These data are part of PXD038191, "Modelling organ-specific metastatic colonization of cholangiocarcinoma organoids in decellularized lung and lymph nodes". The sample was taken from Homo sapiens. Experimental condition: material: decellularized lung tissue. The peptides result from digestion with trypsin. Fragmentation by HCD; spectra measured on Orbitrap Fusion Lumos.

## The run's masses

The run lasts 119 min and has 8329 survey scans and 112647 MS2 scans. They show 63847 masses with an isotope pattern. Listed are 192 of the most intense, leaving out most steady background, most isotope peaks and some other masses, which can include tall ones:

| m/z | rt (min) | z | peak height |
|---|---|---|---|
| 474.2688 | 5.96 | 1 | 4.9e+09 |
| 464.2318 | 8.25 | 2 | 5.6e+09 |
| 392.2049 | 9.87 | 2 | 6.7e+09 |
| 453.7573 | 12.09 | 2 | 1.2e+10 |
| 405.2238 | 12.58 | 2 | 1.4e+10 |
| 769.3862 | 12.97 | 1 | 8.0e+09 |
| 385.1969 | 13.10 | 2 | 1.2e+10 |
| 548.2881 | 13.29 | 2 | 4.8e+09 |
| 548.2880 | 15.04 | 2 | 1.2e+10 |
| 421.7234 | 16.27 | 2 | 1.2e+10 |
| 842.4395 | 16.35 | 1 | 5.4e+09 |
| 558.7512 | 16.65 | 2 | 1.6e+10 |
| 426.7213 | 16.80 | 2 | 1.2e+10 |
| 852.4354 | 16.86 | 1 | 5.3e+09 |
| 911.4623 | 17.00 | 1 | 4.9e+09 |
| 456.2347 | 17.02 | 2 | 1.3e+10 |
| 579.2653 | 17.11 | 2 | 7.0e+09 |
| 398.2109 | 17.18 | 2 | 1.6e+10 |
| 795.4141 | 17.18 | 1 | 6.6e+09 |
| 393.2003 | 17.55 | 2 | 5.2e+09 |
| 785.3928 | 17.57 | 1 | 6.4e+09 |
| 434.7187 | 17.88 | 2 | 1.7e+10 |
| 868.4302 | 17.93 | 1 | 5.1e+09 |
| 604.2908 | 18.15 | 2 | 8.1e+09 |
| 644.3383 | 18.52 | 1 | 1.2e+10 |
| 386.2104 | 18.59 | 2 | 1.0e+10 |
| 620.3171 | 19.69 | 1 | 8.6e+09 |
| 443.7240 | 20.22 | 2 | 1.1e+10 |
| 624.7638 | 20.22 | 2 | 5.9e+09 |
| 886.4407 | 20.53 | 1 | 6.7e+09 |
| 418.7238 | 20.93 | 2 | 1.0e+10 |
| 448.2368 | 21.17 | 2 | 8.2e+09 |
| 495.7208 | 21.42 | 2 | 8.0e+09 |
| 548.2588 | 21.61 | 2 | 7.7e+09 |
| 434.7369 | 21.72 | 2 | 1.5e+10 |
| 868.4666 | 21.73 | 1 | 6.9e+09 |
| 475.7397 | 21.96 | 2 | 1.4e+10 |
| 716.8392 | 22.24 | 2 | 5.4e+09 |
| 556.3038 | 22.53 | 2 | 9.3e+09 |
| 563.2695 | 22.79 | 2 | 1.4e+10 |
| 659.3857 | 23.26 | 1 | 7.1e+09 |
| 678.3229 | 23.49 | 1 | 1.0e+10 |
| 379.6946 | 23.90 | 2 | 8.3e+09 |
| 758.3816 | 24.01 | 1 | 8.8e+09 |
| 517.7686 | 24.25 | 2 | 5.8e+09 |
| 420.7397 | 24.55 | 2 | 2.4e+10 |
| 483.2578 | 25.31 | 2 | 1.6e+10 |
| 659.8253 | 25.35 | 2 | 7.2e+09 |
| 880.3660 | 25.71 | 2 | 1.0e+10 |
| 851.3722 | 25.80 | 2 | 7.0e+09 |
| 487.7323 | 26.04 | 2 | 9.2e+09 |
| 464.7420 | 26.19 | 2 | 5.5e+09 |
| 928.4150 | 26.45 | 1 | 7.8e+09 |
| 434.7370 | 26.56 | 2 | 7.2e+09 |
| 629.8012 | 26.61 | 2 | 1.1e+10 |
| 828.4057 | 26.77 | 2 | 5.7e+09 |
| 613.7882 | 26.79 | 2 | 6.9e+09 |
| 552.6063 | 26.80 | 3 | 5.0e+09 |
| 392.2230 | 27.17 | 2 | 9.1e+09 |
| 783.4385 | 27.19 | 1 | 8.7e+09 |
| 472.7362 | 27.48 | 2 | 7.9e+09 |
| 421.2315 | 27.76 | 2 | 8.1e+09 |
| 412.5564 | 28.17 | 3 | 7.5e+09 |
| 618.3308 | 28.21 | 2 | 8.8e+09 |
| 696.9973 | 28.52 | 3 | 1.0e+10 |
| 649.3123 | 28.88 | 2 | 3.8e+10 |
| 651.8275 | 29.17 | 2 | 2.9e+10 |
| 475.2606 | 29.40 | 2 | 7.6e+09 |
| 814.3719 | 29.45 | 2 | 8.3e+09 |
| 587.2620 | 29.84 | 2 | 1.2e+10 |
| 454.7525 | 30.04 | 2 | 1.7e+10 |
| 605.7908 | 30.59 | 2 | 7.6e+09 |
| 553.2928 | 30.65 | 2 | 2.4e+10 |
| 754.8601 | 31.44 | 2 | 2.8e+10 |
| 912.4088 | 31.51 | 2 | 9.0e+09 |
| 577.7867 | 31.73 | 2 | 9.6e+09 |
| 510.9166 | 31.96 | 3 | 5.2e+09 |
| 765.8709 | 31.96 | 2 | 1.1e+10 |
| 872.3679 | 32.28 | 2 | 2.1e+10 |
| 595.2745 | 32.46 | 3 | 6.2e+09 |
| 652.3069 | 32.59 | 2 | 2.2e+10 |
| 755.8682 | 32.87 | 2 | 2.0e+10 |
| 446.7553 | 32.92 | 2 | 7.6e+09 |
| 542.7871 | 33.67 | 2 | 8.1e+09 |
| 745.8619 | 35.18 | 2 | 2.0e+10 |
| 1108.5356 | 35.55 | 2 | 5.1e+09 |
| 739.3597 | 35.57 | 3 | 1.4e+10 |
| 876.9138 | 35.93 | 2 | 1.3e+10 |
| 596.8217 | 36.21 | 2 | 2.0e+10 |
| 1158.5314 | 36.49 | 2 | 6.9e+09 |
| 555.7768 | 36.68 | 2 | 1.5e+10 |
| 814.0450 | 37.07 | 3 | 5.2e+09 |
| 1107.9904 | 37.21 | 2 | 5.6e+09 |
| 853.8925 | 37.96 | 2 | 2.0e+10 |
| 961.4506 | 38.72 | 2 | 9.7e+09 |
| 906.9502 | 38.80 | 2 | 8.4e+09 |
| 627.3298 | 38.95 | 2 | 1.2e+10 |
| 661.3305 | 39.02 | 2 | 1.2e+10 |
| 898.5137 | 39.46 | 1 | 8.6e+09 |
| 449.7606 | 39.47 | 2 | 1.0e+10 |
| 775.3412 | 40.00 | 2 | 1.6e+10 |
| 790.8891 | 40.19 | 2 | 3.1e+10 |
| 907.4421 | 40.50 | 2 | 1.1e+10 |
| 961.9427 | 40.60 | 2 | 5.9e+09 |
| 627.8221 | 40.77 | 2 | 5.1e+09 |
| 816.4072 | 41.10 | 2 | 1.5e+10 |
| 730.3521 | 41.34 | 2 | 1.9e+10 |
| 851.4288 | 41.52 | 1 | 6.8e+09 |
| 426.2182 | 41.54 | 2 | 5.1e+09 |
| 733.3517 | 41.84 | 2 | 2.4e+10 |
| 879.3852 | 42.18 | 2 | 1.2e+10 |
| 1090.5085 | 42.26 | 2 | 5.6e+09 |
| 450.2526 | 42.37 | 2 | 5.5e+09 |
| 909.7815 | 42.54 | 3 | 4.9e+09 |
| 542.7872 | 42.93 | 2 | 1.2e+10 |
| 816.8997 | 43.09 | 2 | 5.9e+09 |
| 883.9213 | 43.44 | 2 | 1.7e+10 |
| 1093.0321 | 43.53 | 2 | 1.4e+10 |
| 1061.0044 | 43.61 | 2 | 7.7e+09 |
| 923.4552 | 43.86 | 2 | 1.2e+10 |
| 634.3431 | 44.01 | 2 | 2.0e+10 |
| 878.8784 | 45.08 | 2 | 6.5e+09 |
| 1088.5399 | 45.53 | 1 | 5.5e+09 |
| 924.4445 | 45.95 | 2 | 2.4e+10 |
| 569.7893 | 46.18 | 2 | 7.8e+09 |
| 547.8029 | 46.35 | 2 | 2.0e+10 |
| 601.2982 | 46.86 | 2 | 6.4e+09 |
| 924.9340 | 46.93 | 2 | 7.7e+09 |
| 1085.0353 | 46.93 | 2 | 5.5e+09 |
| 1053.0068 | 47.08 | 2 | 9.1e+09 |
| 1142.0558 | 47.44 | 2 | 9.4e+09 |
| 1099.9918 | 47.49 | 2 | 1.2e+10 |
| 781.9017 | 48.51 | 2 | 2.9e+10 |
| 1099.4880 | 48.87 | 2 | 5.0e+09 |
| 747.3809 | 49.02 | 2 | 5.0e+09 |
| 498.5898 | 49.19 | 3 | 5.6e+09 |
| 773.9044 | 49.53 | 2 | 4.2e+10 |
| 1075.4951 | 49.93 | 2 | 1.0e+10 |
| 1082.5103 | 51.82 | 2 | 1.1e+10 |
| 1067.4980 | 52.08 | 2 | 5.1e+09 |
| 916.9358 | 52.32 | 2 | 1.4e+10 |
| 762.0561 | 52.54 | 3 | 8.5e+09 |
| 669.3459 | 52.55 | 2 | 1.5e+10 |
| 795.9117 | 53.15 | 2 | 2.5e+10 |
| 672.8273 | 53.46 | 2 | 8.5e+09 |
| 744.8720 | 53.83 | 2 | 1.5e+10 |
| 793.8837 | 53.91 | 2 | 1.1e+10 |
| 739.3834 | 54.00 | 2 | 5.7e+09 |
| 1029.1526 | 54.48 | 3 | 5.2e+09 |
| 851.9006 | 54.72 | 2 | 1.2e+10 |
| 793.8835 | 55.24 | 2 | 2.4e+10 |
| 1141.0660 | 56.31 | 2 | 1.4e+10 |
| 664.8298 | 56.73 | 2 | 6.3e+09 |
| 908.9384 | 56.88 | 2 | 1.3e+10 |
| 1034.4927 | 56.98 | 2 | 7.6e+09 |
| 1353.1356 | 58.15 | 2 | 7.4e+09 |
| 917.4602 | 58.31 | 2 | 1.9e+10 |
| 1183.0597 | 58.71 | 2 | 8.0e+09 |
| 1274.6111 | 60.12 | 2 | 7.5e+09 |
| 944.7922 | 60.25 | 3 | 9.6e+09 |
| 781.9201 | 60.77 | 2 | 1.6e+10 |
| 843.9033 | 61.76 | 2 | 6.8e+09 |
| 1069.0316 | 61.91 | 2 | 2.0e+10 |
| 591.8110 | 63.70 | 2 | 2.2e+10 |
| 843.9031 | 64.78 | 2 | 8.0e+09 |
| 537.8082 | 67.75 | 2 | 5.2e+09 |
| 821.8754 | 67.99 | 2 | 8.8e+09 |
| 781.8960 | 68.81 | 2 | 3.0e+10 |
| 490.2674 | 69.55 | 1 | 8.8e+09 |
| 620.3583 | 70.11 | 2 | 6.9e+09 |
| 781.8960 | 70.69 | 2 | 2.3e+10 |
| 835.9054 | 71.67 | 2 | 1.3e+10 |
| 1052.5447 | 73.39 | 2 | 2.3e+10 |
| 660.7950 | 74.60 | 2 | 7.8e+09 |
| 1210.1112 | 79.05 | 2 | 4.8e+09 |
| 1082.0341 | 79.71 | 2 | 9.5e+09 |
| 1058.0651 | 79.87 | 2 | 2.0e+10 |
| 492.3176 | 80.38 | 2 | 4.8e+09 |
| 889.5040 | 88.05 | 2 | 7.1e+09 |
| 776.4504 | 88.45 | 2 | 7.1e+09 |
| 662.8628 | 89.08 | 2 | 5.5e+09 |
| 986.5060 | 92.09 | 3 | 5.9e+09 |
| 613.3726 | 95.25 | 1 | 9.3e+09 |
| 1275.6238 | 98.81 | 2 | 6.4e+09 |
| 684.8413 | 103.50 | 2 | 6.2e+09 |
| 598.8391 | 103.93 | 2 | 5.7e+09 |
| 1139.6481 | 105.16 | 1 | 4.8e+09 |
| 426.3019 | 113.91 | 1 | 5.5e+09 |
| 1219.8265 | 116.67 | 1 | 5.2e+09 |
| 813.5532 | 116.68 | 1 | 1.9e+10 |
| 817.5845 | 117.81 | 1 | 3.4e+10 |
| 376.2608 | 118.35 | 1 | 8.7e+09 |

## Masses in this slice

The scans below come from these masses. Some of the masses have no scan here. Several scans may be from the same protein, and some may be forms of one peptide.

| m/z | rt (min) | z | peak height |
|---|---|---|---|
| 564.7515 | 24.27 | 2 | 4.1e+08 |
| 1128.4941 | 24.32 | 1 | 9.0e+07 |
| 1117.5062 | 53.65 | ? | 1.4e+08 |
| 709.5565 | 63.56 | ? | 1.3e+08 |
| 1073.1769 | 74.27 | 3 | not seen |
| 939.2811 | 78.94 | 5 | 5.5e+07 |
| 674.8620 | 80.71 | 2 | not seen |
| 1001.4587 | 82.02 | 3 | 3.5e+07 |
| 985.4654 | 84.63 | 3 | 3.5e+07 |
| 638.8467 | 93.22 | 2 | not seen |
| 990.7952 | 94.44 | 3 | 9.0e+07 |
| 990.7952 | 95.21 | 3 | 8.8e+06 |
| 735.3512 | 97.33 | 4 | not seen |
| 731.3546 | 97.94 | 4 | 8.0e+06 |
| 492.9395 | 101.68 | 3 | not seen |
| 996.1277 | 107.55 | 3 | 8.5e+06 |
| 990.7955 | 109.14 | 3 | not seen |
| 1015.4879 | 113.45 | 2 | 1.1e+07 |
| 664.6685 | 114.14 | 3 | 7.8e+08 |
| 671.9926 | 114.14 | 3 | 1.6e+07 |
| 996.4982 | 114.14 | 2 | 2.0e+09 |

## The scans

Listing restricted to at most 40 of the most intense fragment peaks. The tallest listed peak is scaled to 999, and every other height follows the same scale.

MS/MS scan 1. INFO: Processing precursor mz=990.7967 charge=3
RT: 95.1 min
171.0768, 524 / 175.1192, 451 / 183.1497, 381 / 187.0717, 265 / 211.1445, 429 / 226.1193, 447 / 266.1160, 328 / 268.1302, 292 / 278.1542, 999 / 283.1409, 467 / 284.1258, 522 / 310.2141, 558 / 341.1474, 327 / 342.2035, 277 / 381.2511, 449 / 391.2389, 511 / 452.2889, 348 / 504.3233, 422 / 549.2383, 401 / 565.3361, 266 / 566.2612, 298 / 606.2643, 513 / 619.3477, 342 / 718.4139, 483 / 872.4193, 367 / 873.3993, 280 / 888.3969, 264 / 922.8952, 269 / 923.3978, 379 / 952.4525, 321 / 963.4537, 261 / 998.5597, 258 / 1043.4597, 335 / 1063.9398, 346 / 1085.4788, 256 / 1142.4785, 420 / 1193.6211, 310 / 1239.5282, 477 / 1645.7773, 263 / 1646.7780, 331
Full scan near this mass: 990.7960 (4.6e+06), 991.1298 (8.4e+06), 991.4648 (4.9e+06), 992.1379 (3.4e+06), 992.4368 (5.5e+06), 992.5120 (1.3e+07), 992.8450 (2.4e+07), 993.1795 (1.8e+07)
Annotated peaks: 266.1160 [b3-H2O] | 268.1302 [internal GPP(+15.99)] | 278.1542 [y2] | 283.1409 [internal GPQ] | 284.1258 [b3] | 341.1474 [b4] | 342.2035 [internal ILD] | 391.2389 [y3] | 504.3233 [y4] | 549.2383 [b6-NH3] | 566.2612 [b6] | 606.2643 [b13-NH3++] | 619.3477 [y5] | 888.3969 [b10-H2O] | 1043.4597 [b11] | 1645.7773 [y14] | 1646.7780 [y14 M+1]
Possible identities: {"GPEGPQGP(+15.99)P(+15.99)GHQGPP(+15.99)GPDEC(+57.02)EILDIIMK": "30%"}
Protein: Collagen alpha-1(VI) chain (COL6A1, P12109), if the peptide is right

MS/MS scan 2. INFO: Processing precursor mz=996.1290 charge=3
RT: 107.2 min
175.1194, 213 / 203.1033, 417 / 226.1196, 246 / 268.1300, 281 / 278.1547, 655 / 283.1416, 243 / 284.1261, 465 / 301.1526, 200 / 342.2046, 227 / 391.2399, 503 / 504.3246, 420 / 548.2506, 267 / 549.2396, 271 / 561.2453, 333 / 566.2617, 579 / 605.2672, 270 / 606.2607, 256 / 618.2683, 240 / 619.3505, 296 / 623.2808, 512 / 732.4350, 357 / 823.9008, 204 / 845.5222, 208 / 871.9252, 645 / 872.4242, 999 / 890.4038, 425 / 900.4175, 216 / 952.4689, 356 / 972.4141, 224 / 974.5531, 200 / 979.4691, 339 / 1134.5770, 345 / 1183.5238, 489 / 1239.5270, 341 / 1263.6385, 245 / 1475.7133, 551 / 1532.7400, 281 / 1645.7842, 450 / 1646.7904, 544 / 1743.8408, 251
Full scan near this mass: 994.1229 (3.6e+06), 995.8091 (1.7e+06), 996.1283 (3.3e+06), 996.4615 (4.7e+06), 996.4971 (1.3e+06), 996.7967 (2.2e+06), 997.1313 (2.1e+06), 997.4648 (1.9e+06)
Annotated peaks: 226.1196 [internal PQ] | 268.1300 [internal P(+15.99)GP] | 278.1547 [y2] | 283.1416 [internal GPQ] | 284.1261 [b3] | 342.2046 [internal ILD] | 391.2399 [y3] | 504.3246 [y4] | 548.2506 [b6-H2O] | 549.2396 [b6-NH3] | 566.2617 [b6] | 605.2672 [b7-H2O] | 606.2607 [b7-NH3] | 619.3505 [y5] | 623.2808 [b7] | 732.4350 [y6] | 845.5222 [y7] | 974.5531 [y8] | 1263.6385 [y10] | 1475.7133 [y12] | 1532.7400 [y13] | 1645.7842 [y14] | 1646.7904 [y14 M+1]
Possible identities: {"GPEGPQGP(+15.99)P(+15.99)GHQGP(+15.99)P(+15.99)GPDEC(+57.02)EILDIIMK": "40%", "GPEGPQGP(+15.99)P(+15.99)GH(+15.99)QGPP(+15.99)GPDEC(+57.02)EILDIIMK": "5%"}
The fragments leave the site open.
Protein: Collagen alpha-1(VI) chain (COL6A1, P12109), if the peptide is right

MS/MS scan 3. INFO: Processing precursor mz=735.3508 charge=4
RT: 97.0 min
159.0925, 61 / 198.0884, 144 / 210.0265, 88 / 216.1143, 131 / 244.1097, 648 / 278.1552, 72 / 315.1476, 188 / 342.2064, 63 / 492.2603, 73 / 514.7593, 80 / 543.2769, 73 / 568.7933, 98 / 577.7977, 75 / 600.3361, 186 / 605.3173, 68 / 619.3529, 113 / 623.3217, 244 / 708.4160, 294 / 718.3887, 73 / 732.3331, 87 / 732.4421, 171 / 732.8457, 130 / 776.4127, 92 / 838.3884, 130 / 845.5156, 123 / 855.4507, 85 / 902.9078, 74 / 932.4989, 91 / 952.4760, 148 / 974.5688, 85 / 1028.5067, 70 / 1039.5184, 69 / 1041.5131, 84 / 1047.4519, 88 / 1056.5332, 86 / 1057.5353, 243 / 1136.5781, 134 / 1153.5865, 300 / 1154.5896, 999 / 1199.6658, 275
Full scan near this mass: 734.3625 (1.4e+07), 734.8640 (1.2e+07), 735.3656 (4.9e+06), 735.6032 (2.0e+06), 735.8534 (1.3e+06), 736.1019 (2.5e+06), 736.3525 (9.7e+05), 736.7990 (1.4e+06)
Annotated peaks: 278.1552 [y2] | 619.3529 [y5] | 623.3217 [y10-H2O++] | 732.3331 [b16++] | 732.4421 [y6] | 838.3884 [b18++] | 845.5156 [y7] | 902.9078 [b19++] | 974.5688 [y8] | 1047.4519 [b21++]
Possible identities: {"GPEGPQGPP(+15.99)GHQGPPGPDEC(+57.02)EILDIIMK": "20%", "GPEGPQGPPGHQGPP(+15.99)GPDEC(+57.02)EILDIIMK": "15%"}
The fragments leave the site open.
Protein: Collagen alpha-1(VI) chain (COL6A1, P12109), if the peptide is right

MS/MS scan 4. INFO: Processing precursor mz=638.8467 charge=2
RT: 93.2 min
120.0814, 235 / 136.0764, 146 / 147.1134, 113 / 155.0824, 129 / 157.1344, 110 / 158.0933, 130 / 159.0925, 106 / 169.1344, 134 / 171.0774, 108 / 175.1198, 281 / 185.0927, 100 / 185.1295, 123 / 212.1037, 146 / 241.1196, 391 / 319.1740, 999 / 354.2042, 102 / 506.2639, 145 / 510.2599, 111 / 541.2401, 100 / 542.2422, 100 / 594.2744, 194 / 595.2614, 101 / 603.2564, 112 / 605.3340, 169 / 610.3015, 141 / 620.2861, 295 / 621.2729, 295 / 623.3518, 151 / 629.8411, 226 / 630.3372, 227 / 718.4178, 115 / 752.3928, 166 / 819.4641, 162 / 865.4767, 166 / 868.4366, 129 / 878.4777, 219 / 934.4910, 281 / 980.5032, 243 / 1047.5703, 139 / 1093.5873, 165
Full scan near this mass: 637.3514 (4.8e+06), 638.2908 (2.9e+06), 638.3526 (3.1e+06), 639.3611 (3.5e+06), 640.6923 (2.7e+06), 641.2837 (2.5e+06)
Annotated peaks: 147.1134 [y1] | 212.1037 [b2-H2O] | 506.2639 [y4] | 542.2422 [b5-NH3] | 605.3340 [y5] | 629.8411 [prec-H2O++] | 630.3372 [prec-NH3++] | 718.4178 [y6] | 819.4641 [y7] | 868.4366 [b8-H2O] | 934.4910 [y8] | 1047.5703 [y9]
Possible identities: {"QTIDTIVDMIK": "99%"}
Protein: Collagen alpha-1(VI) chain (COL6A1, P12109)

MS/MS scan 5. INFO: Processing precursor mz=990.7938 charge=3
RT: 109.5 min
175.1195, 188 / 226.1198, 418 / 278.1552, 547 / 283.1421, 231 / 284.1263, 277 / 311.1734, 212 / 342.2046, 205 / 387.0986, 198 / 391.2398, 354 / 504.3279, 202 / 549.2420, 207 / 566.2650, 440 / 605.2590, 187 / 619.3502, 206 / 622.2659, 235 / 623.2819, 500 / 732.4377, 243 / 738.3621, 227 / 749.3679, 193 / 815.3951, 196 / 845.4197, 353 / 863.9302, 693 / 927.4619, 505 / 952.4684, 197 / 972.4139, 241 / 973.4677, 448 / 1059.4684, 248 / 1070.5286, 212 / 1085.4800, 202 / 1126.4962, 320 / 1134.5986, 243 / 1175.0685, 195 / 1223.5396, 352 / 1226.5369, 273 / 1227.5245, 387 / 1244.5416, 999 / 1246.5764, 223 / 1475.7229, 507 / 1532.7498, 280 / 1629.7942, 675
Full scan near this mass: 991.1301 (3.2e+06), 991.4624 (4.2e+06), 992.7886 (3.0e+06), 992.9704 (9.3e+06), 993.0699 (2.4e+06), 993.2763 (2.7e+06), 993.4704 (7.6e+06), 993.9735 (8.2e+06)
Annotated peaks: no assignments
Possible identities: unknown

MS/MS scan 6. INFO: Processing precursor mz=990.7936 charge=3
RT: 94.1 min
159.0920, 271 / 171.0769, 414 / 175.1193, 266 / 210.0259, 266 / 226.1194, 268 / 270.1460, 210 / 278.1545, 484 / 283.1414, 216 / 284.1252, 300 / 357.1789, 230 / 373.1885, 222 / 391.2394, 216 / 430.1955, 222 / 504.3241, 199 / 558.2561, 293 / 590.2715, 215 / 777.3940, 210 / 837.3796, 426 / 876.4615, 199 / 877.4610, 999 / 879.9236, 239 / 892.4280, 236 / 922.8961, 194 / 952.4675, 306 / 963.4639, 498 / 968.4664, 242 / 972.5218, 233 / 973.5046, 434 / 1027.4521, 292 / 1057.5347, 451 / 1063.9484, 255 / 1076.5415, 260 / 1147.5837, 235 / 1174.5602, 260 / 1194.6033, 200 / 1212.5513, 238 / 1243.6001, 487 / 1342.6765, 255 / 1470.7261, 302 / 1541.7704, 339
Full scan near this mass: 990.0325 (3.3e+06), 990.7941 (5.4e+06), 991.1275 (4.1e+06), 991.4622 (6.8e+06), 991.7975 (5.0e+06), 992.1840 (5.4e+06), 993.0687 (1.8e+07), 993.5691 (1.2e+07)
Annotated peaks: 278.1545 [y2] | 283.1414 [internal GPQ] | 284.1252 [b3] | 391.2394 [y3] | 504.3241 [y4] | 590.2715 [internal PP(+15.99)GHQG] | 879.9236 [y15++] | 963.4639 [y17-H2O++] | 1174.5602 [y21++] | 1212.5513 [b13]
Possible identities: {"GPEGPQGPP(+15.99)GHQGPP(+15.99)GP(+15.99)DEC(+57.02)EILDIIMK": "15%", "GPEGPQGPP(+15.99)GHQGP(+15.99)P(+15.99)GPDEC(+57.02)EILDIIMK": "15%"}
The fragments leave the site open.
Protein: Collagen alpha-1(VI) chain (COL6A1, P12109), if the peptide is right

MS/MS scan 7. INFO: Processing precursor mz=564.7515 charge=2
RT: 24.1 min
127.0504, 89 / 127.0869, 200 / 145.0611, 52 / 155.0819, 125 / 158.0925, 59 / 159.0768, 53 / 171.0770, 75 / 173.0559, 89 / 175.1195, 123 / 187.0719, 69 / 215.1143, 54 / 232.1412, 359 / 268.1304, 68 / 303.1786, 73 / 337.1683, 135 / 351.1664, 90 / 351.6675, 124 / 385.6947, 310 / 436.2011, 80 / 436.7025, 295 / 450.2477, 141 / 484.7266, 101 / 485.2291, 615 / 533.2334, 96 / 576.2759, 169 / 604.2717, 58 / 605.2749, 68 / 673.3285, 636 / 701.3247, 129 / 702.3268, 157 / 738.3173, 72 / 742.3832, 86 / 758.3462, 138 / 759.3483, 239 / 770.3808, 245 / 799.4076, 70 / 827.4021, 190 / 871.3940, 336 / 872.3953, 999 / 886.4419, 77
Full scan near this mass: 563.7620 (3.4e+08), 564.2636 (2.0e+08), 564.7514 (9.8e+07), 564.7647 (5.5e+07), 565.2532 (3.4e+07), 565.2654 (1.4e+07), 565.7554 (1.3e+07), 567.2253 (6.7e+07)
Annotated peaks: 145.0611 [a2] | 158.0925 [y1-NH3] | 173.0559 [b2] | 175.1195 [y1] | 303.1786 [y3] | 337.1683 [y7++] | 385.6947 [y8++] | 576.2759 [y6] | 673.3285 [y7] | 770.3808 [y8] | 827.4021 [y9]
Possible identities: {"GDEGPPGSEGAR": "99%"}
Protein: Collagen alpha-1(VI) chain (COL6A1, P12109)

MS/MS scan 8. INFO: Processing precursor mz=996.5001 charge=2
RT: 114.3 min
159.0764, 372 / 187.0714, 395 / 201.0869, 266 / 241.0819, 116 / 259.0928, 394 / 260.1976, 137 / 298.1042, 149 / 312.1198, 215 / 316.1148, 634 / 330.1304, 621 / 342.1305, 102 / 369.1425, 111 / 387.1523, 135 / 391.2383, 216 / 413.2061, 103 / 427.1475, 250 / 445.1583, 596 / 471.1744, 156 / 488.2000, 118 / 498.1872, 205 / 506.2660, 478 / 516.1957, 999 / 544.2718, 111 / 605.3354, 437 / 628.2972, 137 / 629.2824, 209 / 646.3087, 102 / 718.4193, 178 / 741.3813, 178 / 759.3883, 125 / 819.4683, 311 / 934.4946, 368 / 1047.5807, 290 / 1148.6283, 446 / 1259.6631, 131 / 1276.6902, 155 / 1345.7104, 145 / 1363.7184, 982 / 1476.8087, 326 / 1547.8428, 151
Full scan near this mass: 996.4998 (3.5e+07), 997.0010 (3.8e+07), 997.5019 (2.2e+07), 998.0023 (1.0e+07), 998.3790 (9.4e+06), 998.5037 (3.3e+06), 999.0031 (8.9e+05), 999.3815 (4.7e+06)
Relative to scan 4, this peptide measures about 715.31 Da heavier. Recurring here: that scan's y4, y5, y6, y7, y8 and y9.
Annotated peaks: 159.0764 [a2] | 187.0714 [b2] | 201.0869 [internal AE] | 241.0819 [internal EE-H2O] | 259.0928 [internal EE] | 260.1976 [y2] | 298.1042 [b3-H2O] | 312.1198 [internal AEE-H2O] | 316.1148 [b3] | 330.1304 [internal AEE] | 391.2383 [y3] | 427.1475 [b4-H2O] | 445.1583 [b4] | 488.2000 [a5] | 498.1872 [b5-H2O] | 506.2660 [y4] | 516.1957 [b5] | 605.3354 [y5] | 629.2824 [b6] | 718.4193 [y6] | 819.4683 [y7] | 934.4946 [y8] | 1047.5807 [y9] | 1148.6283 [y10] | 1259.6631 [y11-NH3] | 1276.6902 [y11] | 1345.7104 [y12-H2O] | 1363.7184 [y12] | 1476.8087 [y13] | 1547.8428 [y14]
Possible identities: {"DAEEAISQTIDTIVDMIK": "99%"}
Protein: Collagen alpha-1(VI) chain (COL6A1, P12109)

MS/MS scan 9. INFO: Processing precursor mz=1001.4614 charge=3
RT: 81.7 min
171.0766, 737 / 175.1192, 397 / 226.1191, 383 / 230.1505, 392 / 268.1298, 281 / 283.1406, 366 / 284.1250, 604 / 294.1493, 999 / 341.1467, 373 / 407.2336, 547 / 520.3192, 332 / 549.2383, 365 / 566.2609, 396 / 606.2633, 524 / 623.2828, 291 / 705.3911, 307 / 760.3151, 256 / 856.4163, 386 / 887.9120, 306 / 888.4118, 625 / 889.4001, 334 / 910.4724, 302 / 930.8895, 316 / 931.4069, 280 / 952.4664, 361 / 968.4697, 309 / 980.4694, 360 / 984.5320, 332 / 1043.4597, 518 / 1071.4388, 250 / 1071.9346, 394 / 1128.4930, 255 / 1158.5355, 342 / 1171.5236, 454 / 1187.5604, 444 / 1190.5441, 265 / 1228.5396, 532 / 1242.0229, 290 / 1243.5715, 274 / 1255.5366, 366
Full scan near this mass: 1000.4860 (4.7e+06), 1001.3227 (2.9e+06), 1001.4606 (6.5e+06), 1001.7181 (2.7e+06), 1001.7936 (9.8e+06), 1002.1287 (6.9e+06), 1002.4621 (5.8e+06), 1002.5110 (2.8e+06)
Annotated peaks: 171.0766 [internal GP(+15.99)] | 226.1191 [internal PQ] | 230.1505 [y2-CH4SO] | 268.1298 [internal P(+15.99)GP] | 283.1406 [internal GPQ] | 284.1250 [b3] | 294.1493 [y2] | 341.1467 [b4] | 407.2336 [y3] | 520.3192 [y4] | 549.2383 [b6-NH3] | 566.2609 [b6] | 606.2633 [b7-NH3] | 623.2828 [b7] | 887.9120 [y15++] | 888.4118 [y15++ M+1] | 980.4694 [y17++] | 1043.4597 [b11] | 1071.4388 [b21++] | 1071.9346 [b21++ M+1] | 1171.5236 [b12] | 1190.5441 [y21++] | 1228.5396 [b13] | 1242.0229 [b24++]
Possible identities: {"GPEGPQGP(+15.99)P(+15.99)GHQGP(+15.99)P(+15.99)GPDEC(+57.02)EILDIIM(+15.99)K": "20%", "GPEGPQGP(+15.99)P(+15.99)GHQGPP(+15.99)GP(+15.99)DEC(+57.02)EILDIIM(+15.99)K": "20%"}
The fragments leave the site open.
Protein: Collagen alpha-1(VI) chain (COL6A1, P12109), if the peptide is right

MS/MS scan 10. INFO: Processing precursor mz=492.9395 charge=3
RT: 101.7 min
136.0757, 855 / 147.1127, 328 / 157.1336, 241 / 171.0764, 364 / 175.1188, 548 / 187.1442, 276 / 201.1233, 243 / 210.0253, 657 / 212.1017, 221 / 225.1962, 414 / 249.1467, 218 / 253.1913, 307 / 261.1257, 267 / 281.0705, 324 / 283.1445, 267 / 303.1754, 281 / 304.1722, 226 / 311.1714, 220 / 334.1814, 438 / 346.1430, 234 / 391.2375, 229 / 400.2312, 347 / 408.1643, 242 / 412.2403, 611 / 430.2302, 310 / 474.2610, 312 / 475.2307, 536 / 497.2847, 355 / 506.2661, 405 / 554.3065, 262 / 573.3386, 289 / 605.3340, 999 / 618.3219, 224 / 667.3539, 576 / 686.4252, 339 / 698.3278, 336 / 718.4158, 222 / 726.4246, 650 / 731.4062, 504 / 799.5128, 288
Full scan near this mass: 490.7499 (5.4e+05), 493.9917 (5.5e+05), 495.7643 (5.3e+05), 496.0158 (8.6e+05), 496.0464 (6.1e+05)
Relative to scan 4, this peptide measures about 200.12 Da heavier. Shared peaks include scan 4's y1, y4, y5 and y6.
Annotated peaks: 147.1127 [y1] | 201.1233 [b2] | 311.1714 [b3-H2O] | 346.1430 [internal VDM] | 391.2375 [y3] | 430.2302 [b4] | 506.2661 [y4] | 605.3340 [y5] | 718.4158 [y6]
Possible identities: {"ISQTIDTIVDMIK": "99%"}
Protein: Collagen alpha-1(VI) chain (COL6A1, P12109)

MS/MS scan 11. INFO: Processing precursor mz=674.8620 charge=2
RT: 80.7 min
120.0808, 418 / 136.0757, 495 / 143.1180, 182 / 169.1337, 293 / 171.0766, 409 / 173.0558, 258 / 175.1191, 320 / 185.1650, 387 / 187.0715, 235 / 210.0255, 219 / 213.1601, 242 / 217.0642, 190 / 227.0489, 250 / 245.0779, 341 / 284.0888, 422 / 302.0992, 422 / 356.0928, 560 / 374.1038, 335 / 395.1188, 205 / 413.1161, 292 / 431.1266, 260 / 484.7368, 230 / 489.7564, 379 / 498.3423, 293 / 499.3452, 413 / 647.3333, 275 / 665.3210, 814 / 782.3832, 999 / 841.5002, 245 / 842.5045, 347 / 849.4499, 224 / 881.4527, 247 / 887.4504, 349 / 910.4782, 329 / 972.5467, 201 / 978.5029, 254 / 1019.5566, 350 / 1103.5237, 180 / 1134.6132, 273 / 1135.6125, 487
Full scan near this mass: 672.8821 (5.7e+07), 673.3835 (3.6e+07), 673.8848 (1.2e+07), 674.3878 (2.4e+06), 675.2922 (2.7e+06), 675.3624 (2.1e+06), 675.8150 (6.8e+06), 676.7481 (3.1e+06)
Annotated peaks: 120.0808 [immonium F] | 849.4499 [y7] | 1019.5566 [y9]
Possible identities: {"ESIGLQNFEIAK": "50%"}
Protein: Collagen alpha-1(VI) chain (COL6A1, P12109), if the peptide is right

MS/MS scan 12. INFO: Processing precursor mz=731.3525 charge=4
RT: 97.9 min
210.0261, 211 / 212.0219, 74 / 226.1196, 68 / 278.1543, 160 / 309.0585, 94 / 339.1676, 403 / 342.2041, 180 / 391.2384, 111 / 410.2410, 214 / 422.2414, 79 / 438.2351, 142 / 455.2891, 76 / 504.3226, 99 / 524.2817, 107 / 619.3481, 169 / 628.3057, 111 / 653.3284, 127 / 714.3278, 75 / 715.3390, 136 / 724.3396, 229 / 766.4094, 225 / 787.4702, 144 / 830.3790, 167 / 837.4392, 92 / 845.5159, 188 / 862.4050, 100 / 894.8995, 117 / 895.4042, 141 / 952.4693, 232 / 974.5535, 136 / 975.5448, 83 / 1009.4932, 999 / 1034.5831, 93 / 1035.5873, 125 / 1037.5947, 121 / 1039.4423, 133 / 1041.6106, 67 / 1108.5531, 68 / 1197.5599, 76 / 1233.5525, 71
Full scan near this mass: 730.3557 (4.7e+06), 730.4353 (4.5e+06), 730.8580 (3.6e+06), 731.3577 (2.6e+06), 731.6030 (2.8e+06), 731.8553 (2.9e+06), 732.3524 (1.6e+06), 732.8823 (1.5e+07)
Annotated peaks: 278.1543 [y2] | 342.2041 [internal ILD] | 391.2384 [y3] | 455.2891 [internal ILDI] | 504.3226 [y4] | 619.3481 [y5] | 715.3390 [b16-H2O++] | 724.3396 [b16++] | 830.3790 [b18++] | 845.5159 [y7] | 894.8995 [b19++] | 895.4042 [b19++ M+1] | 974.5535 [y8] | 1039.4423 [b21++]
Possible identities: {"GPEGPQGPPGHQGPPGPDEC(+57.02)EILDIIMK": "90%"}
Protein: Collagen alpha-1(VI) chain (COL6A1, P12109)

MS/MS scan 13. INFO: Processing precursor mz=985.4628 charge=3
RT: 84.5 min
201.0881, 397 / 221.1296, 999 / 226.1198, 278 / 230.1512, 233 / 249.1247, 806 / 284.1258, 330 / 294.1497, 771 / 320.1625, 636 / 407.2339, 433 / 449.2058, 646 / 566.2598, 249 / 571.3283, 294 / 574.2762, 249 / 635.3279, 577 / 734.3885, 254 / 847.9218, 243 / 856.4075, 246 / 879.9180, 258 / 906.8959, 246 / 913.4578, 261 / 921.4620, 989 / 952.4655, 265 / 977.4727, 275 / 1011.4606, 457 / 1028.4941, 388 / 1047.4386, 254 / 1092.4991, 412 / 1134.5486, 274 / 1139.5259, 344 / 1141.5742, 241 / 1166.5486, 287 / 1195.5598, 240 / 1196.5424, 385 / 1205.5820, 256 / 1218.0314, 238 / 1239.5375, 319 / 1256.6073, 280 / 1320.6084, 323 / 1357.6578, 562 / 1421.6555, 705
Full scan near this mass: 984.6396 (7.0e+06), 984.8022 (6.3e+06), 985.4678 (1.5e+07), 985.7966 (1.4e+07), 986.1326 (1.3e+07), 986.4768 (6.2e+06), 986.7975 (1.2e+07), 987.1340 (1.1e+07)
Annotated peaks: 230.1512 [y2-CH4SO] | 284.1258 [b3] | 294.1497 [y2] | 407.2339 [y3] | 566.2598 [b6] | 574.2762 [internal PPGHQG] | 847.9218 [y15-CH4SO++] | 856.4075 [b10-H2O] | 879.9180 [y15++] | 1011.4606 [b11] | 1047.4386 [b21++] | 1134.5486 [y21-CH4SO++] | 1139.5259 [b12] | 1166.5486 [y21++] | 1196.5424 [b13] | 1218.0314 [b24++]
Possible identities: {"GPEGPQGPPGHQGPP(+15.99)GPDEC(+57.02)EILDIIM(+15.99)K": "30%"}
Protein: Collagen alpha-1(VI) chain (COL6A1, P12109), if the peptide is right

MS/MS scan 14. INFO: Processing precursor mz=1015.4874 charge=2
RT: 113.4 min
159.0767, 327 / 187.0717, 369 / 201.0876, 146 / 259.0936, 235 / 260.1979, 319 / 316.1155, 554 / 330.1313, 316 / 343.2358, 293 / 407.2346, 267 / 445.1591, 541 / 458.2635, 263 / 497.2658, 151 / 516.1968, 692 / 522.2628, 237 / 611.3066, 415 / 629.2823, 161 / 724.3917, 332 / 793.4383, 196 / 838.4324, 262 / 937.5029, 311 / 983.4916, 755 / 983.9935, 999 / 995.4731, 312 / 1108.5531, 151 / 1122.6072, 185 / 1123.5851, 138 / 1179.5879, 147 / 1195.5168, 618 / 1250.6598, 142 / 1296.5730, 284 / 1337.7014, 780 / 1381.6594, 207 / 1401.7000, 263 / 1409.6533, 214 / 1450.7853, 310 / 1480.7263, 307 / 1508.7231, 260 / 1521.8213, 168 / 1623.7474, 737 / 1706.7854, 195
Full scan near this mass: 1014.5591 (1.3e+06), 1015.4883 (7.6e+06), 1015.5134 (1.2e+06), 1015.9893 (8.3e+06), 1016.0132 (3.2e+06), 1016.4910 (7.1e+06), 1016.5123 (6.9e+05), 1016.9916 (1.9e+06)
Against scan 8, this peptide measures about 37.97 Da heavier. Recurring here: scan 8's b2, b3, b4, b5, b6 and y2. Moved by the same mass: scan 8's y12 to 1401.7000.
Annotated peaks: 159.0767 [a2] | 187.0717 [b2] | 201.0876 [internal AE] | 259.0936 [internal EE] | 260.1979 [y2] | 316.1155 [b3] | 330.1313 [internal AEE] | 343.2358 [y3-CH4SO] | 407.2346 [y3] | 445.1591 [b4] | 458.2635 [y4-CH4SO] | 516.1968 [b5] | 522.2628 [y4] | 629.2823 [b6] | 983.4916 [prec-CH4SO++] | 983.9935 [prec-CH4SO++ M+1] | 1122.6072 [y10-CH4SO] | 1195.5168 [b11] | 1296.5730 [b12] | 1337.7014 [y12-CH4SO] | 1381.6594 [a13] | 1401.7000 [y12] | 1409.6533 [b13] | 1450.7853 [y13-CH4SO] | 1480.7263 [a14] | 1508.7231 [b14] | 1521.8213 [y14-CH4SO] | 1623.7474 [b15] | 1706.7854 [b16-CH4SO]
Possible identities: {"DAEEAISQTIDTIVDM(+15.99)IK + a sodium ion in place of a proton (+21.982 Da) (site open)": "90%"}
Protein: Collagen alpha-1(VI) chain (COL6A1, P12109)

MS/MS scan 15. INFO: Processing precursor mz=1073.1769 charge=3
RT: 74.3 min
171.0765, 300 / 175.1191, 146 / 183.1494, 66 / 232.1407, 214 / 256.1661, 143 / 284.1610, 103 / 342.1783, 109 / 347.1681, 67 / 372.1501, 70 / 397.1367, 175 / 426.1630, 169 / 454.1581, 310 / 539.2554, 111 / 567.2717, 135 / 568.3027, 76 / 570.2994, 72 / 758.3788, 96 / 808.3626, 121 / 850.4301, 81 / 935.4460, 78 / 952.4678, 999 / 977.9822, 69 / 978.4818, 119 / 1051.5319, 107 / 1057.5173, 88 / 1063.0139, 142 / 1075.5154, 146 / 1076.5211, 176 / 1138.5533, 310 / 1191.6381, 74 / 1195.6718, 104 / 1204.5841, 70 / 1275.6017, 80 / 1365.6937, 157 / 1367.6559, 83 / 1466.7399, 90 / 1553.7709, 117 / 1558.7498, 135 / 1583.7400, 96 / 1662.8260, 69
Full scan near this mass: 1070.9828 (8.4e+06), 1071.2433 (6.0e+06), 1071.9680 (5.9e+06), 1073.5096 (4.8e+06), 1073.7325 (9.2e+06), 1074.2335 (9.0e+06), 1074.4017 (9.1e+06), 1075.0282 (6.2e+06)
Annotated peaks: 175.1191 [y1] | 808.3626 [y16-NH3++] | 1063.0139 [y22++] | 1204.5841 [y25++] | 1466.7399 [y31++] | 1583.7400 [b18]
Possible identities: {"EGPVGVPGDPGEAGPIGPKGYRGDEGPPGSEGAR isolated at M+2": "55%"}
Protein: Collagen alpha-1(VI) chain (COL6A1, P12109), if the peptide is right

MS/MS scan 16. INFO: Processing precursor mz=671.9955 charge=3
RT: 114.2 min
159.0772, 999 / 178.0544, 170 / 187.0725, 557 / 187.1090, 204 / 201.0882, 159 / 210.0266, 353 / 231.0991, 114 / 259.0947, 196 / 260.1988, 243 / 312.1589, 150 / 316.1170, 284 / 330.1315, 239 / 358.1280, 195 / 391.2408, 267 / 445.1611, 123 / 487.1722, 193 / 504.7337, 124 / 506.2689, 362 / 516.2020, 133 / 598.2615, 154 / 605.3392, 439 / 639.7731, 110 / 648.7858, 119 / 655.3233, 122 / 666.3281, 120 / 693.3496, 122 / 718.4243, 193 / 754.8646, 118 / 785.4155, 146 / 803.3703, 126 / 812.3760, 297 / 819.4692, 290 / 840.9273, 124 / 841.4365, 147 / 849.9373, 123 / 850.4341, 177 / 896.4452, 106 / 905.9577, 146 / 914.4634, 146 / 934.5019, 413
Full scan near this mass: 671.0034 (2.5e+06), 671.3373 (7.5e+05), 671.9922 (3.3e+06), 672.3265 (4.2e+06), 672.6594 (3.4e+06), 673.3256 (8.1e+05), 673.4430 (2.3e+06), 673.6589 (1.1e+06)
Against scan 14, the neutral mass is about 16.00 Da lighter. Recurring here: that scan's b2, b3, b4, b5 and y2. Shifted by that mass: that scan's y3 to 391.2408, y4 to 506.2689.
Annotated peaks: 159.0772 [a2] | 187.0725 [b2] | 201.0882 [internal AE] | 231.0991 [internal EE-CO] | 259.0947 [internal EE] | 260.1988 [y2] | 316.1170 [b3] | 330.1315 [internal AEE] | 391.2408 [y3] | 445.1611 [b4] | 506.2689 [y4] | 516.2020 [b5] | 605.3392 [y5] | 666.3281 [prec-NH3+++] | 693.3496 [y12++] | 718.4243 [y6] | 785.4155 [y14++] | 819.4692 [y7] | 840.9273 [y15-H2O++] | 841.4365 [y15-NH3++] | 849.9373 [y15++] | 850.4341 [y15++ M+1] | 905.9577 [y16-NH3++] | 914.4634 [y16++]
Possible identities: {"DAEEAISQTIDTIVDMIK, carrying a sodium ion in place of a proton (+21.982 Da) at an undetermined site": "90%"}
Protein: Collagen alpha-1(VI) chain (COL6A1, P12109)

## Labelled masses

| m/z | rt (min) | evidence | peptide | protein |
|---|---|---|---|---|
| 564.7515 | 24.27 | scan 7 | GDEGPPGSEGAR | COL6A1 |
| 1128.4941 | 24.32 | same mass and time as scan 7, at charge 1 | GDEGPPGSEGAR | COL6A1 |
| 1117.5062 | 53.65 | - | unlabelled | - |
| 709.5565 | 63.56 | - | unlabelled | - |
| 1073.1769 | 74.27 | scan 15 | EGPVGVPGDPGEAGPIGPKGYRGDEGPPGSEGAR isolated at M+2 (uncertain) | COL6A1, if the peptide is right |
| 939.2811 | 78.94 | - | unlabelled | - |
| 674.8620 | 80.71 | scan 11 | ESIGLQNFEIAK (only a guess) | COL6A1, if the peptide is right |
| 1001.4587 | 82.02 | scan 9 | GPEGPQGP(+15.99)P(+15.99)GHQGP(+15.99)P(+15.99)GPDEC(+57.02)EILDIIM(+15.99)K (only a guess) | COL6A1, if the peptide is right |
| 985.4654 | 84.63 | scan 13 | GPEGPQGPPGHQGPP(+15.99)GPDEC(+57.02)EILDIIM(+15.99)K (only a guess) | COL6A1, if the peptide is right |
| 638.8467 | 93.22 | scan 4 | QTIDTIVDMIK | COL6A1 |
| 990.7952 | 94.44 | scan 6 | GPEGPQGPP(+15.99)GHQGPP(+15.99)GP(+15.99)DEC(+57.02)EILDIIMK (only a guess) | COL6A1, if the peptide is right |
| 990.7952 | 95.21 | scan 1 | GPEGPQGP(+15.99)P(+15.99)GHQGPP(+15.99)GPDEC(+57.02)EILDIIMK (only a guess) | COL6A1, if the peptide is right |
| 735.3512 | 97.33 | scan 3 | GPEGPQGPP(+15.99)GHQGPPGPDEC(+57.02)EILDIIMK (only a guess) | COL6A1, if the peptide is right |
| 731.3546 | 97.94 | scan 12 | GPEGPQGPPGHQGPPGPDEC(+57.02)EILDIIMK | COL6A1 |
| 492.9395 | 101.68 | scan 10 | ISQTIDTIVDMIK | COL6A1 |
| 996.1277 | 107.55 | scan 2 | GPEGPQGP(+15.99)P(+15.99)GHQGP(+15.99)P(+15.99)GPDEC(+57.02)EILDIIMK (only a guess) | COL6A1, if the peptide is right |
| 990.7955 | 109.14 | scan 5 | unlabelled | - |
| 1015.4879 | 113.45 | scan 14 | DAEEAISQTIDTIVDM(+15.99)IK and a sodium ion in place of a proton (+21.982 Da), position not fixed by the fragments | COL6A1 |
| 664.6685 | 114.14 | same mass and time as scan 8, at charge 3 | DAEEAISQTIDTIVDMIK | COL6A1 |
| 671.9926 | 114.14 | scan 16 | DAEEAISQTIDTIVDMIK with a sodium ion in place of a proton (+21.982 Da) (unlocalised) | COL6A1 |
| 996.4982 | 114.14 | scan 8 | DAEEAISQTIDTIVDMIK | COL6A1 |

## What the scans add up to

- Scans 4, 7, 8, 10, 12, 14 and 16: 5 peptides of Collagen alpha-1(VI) chain (COL6A1, P12109). These scans cover residues 223-240, 479-490 and 575-602 of its 1028 residues. Scans 1, 2, 3, 6, 9, 11, 13 and 15 may belong here too.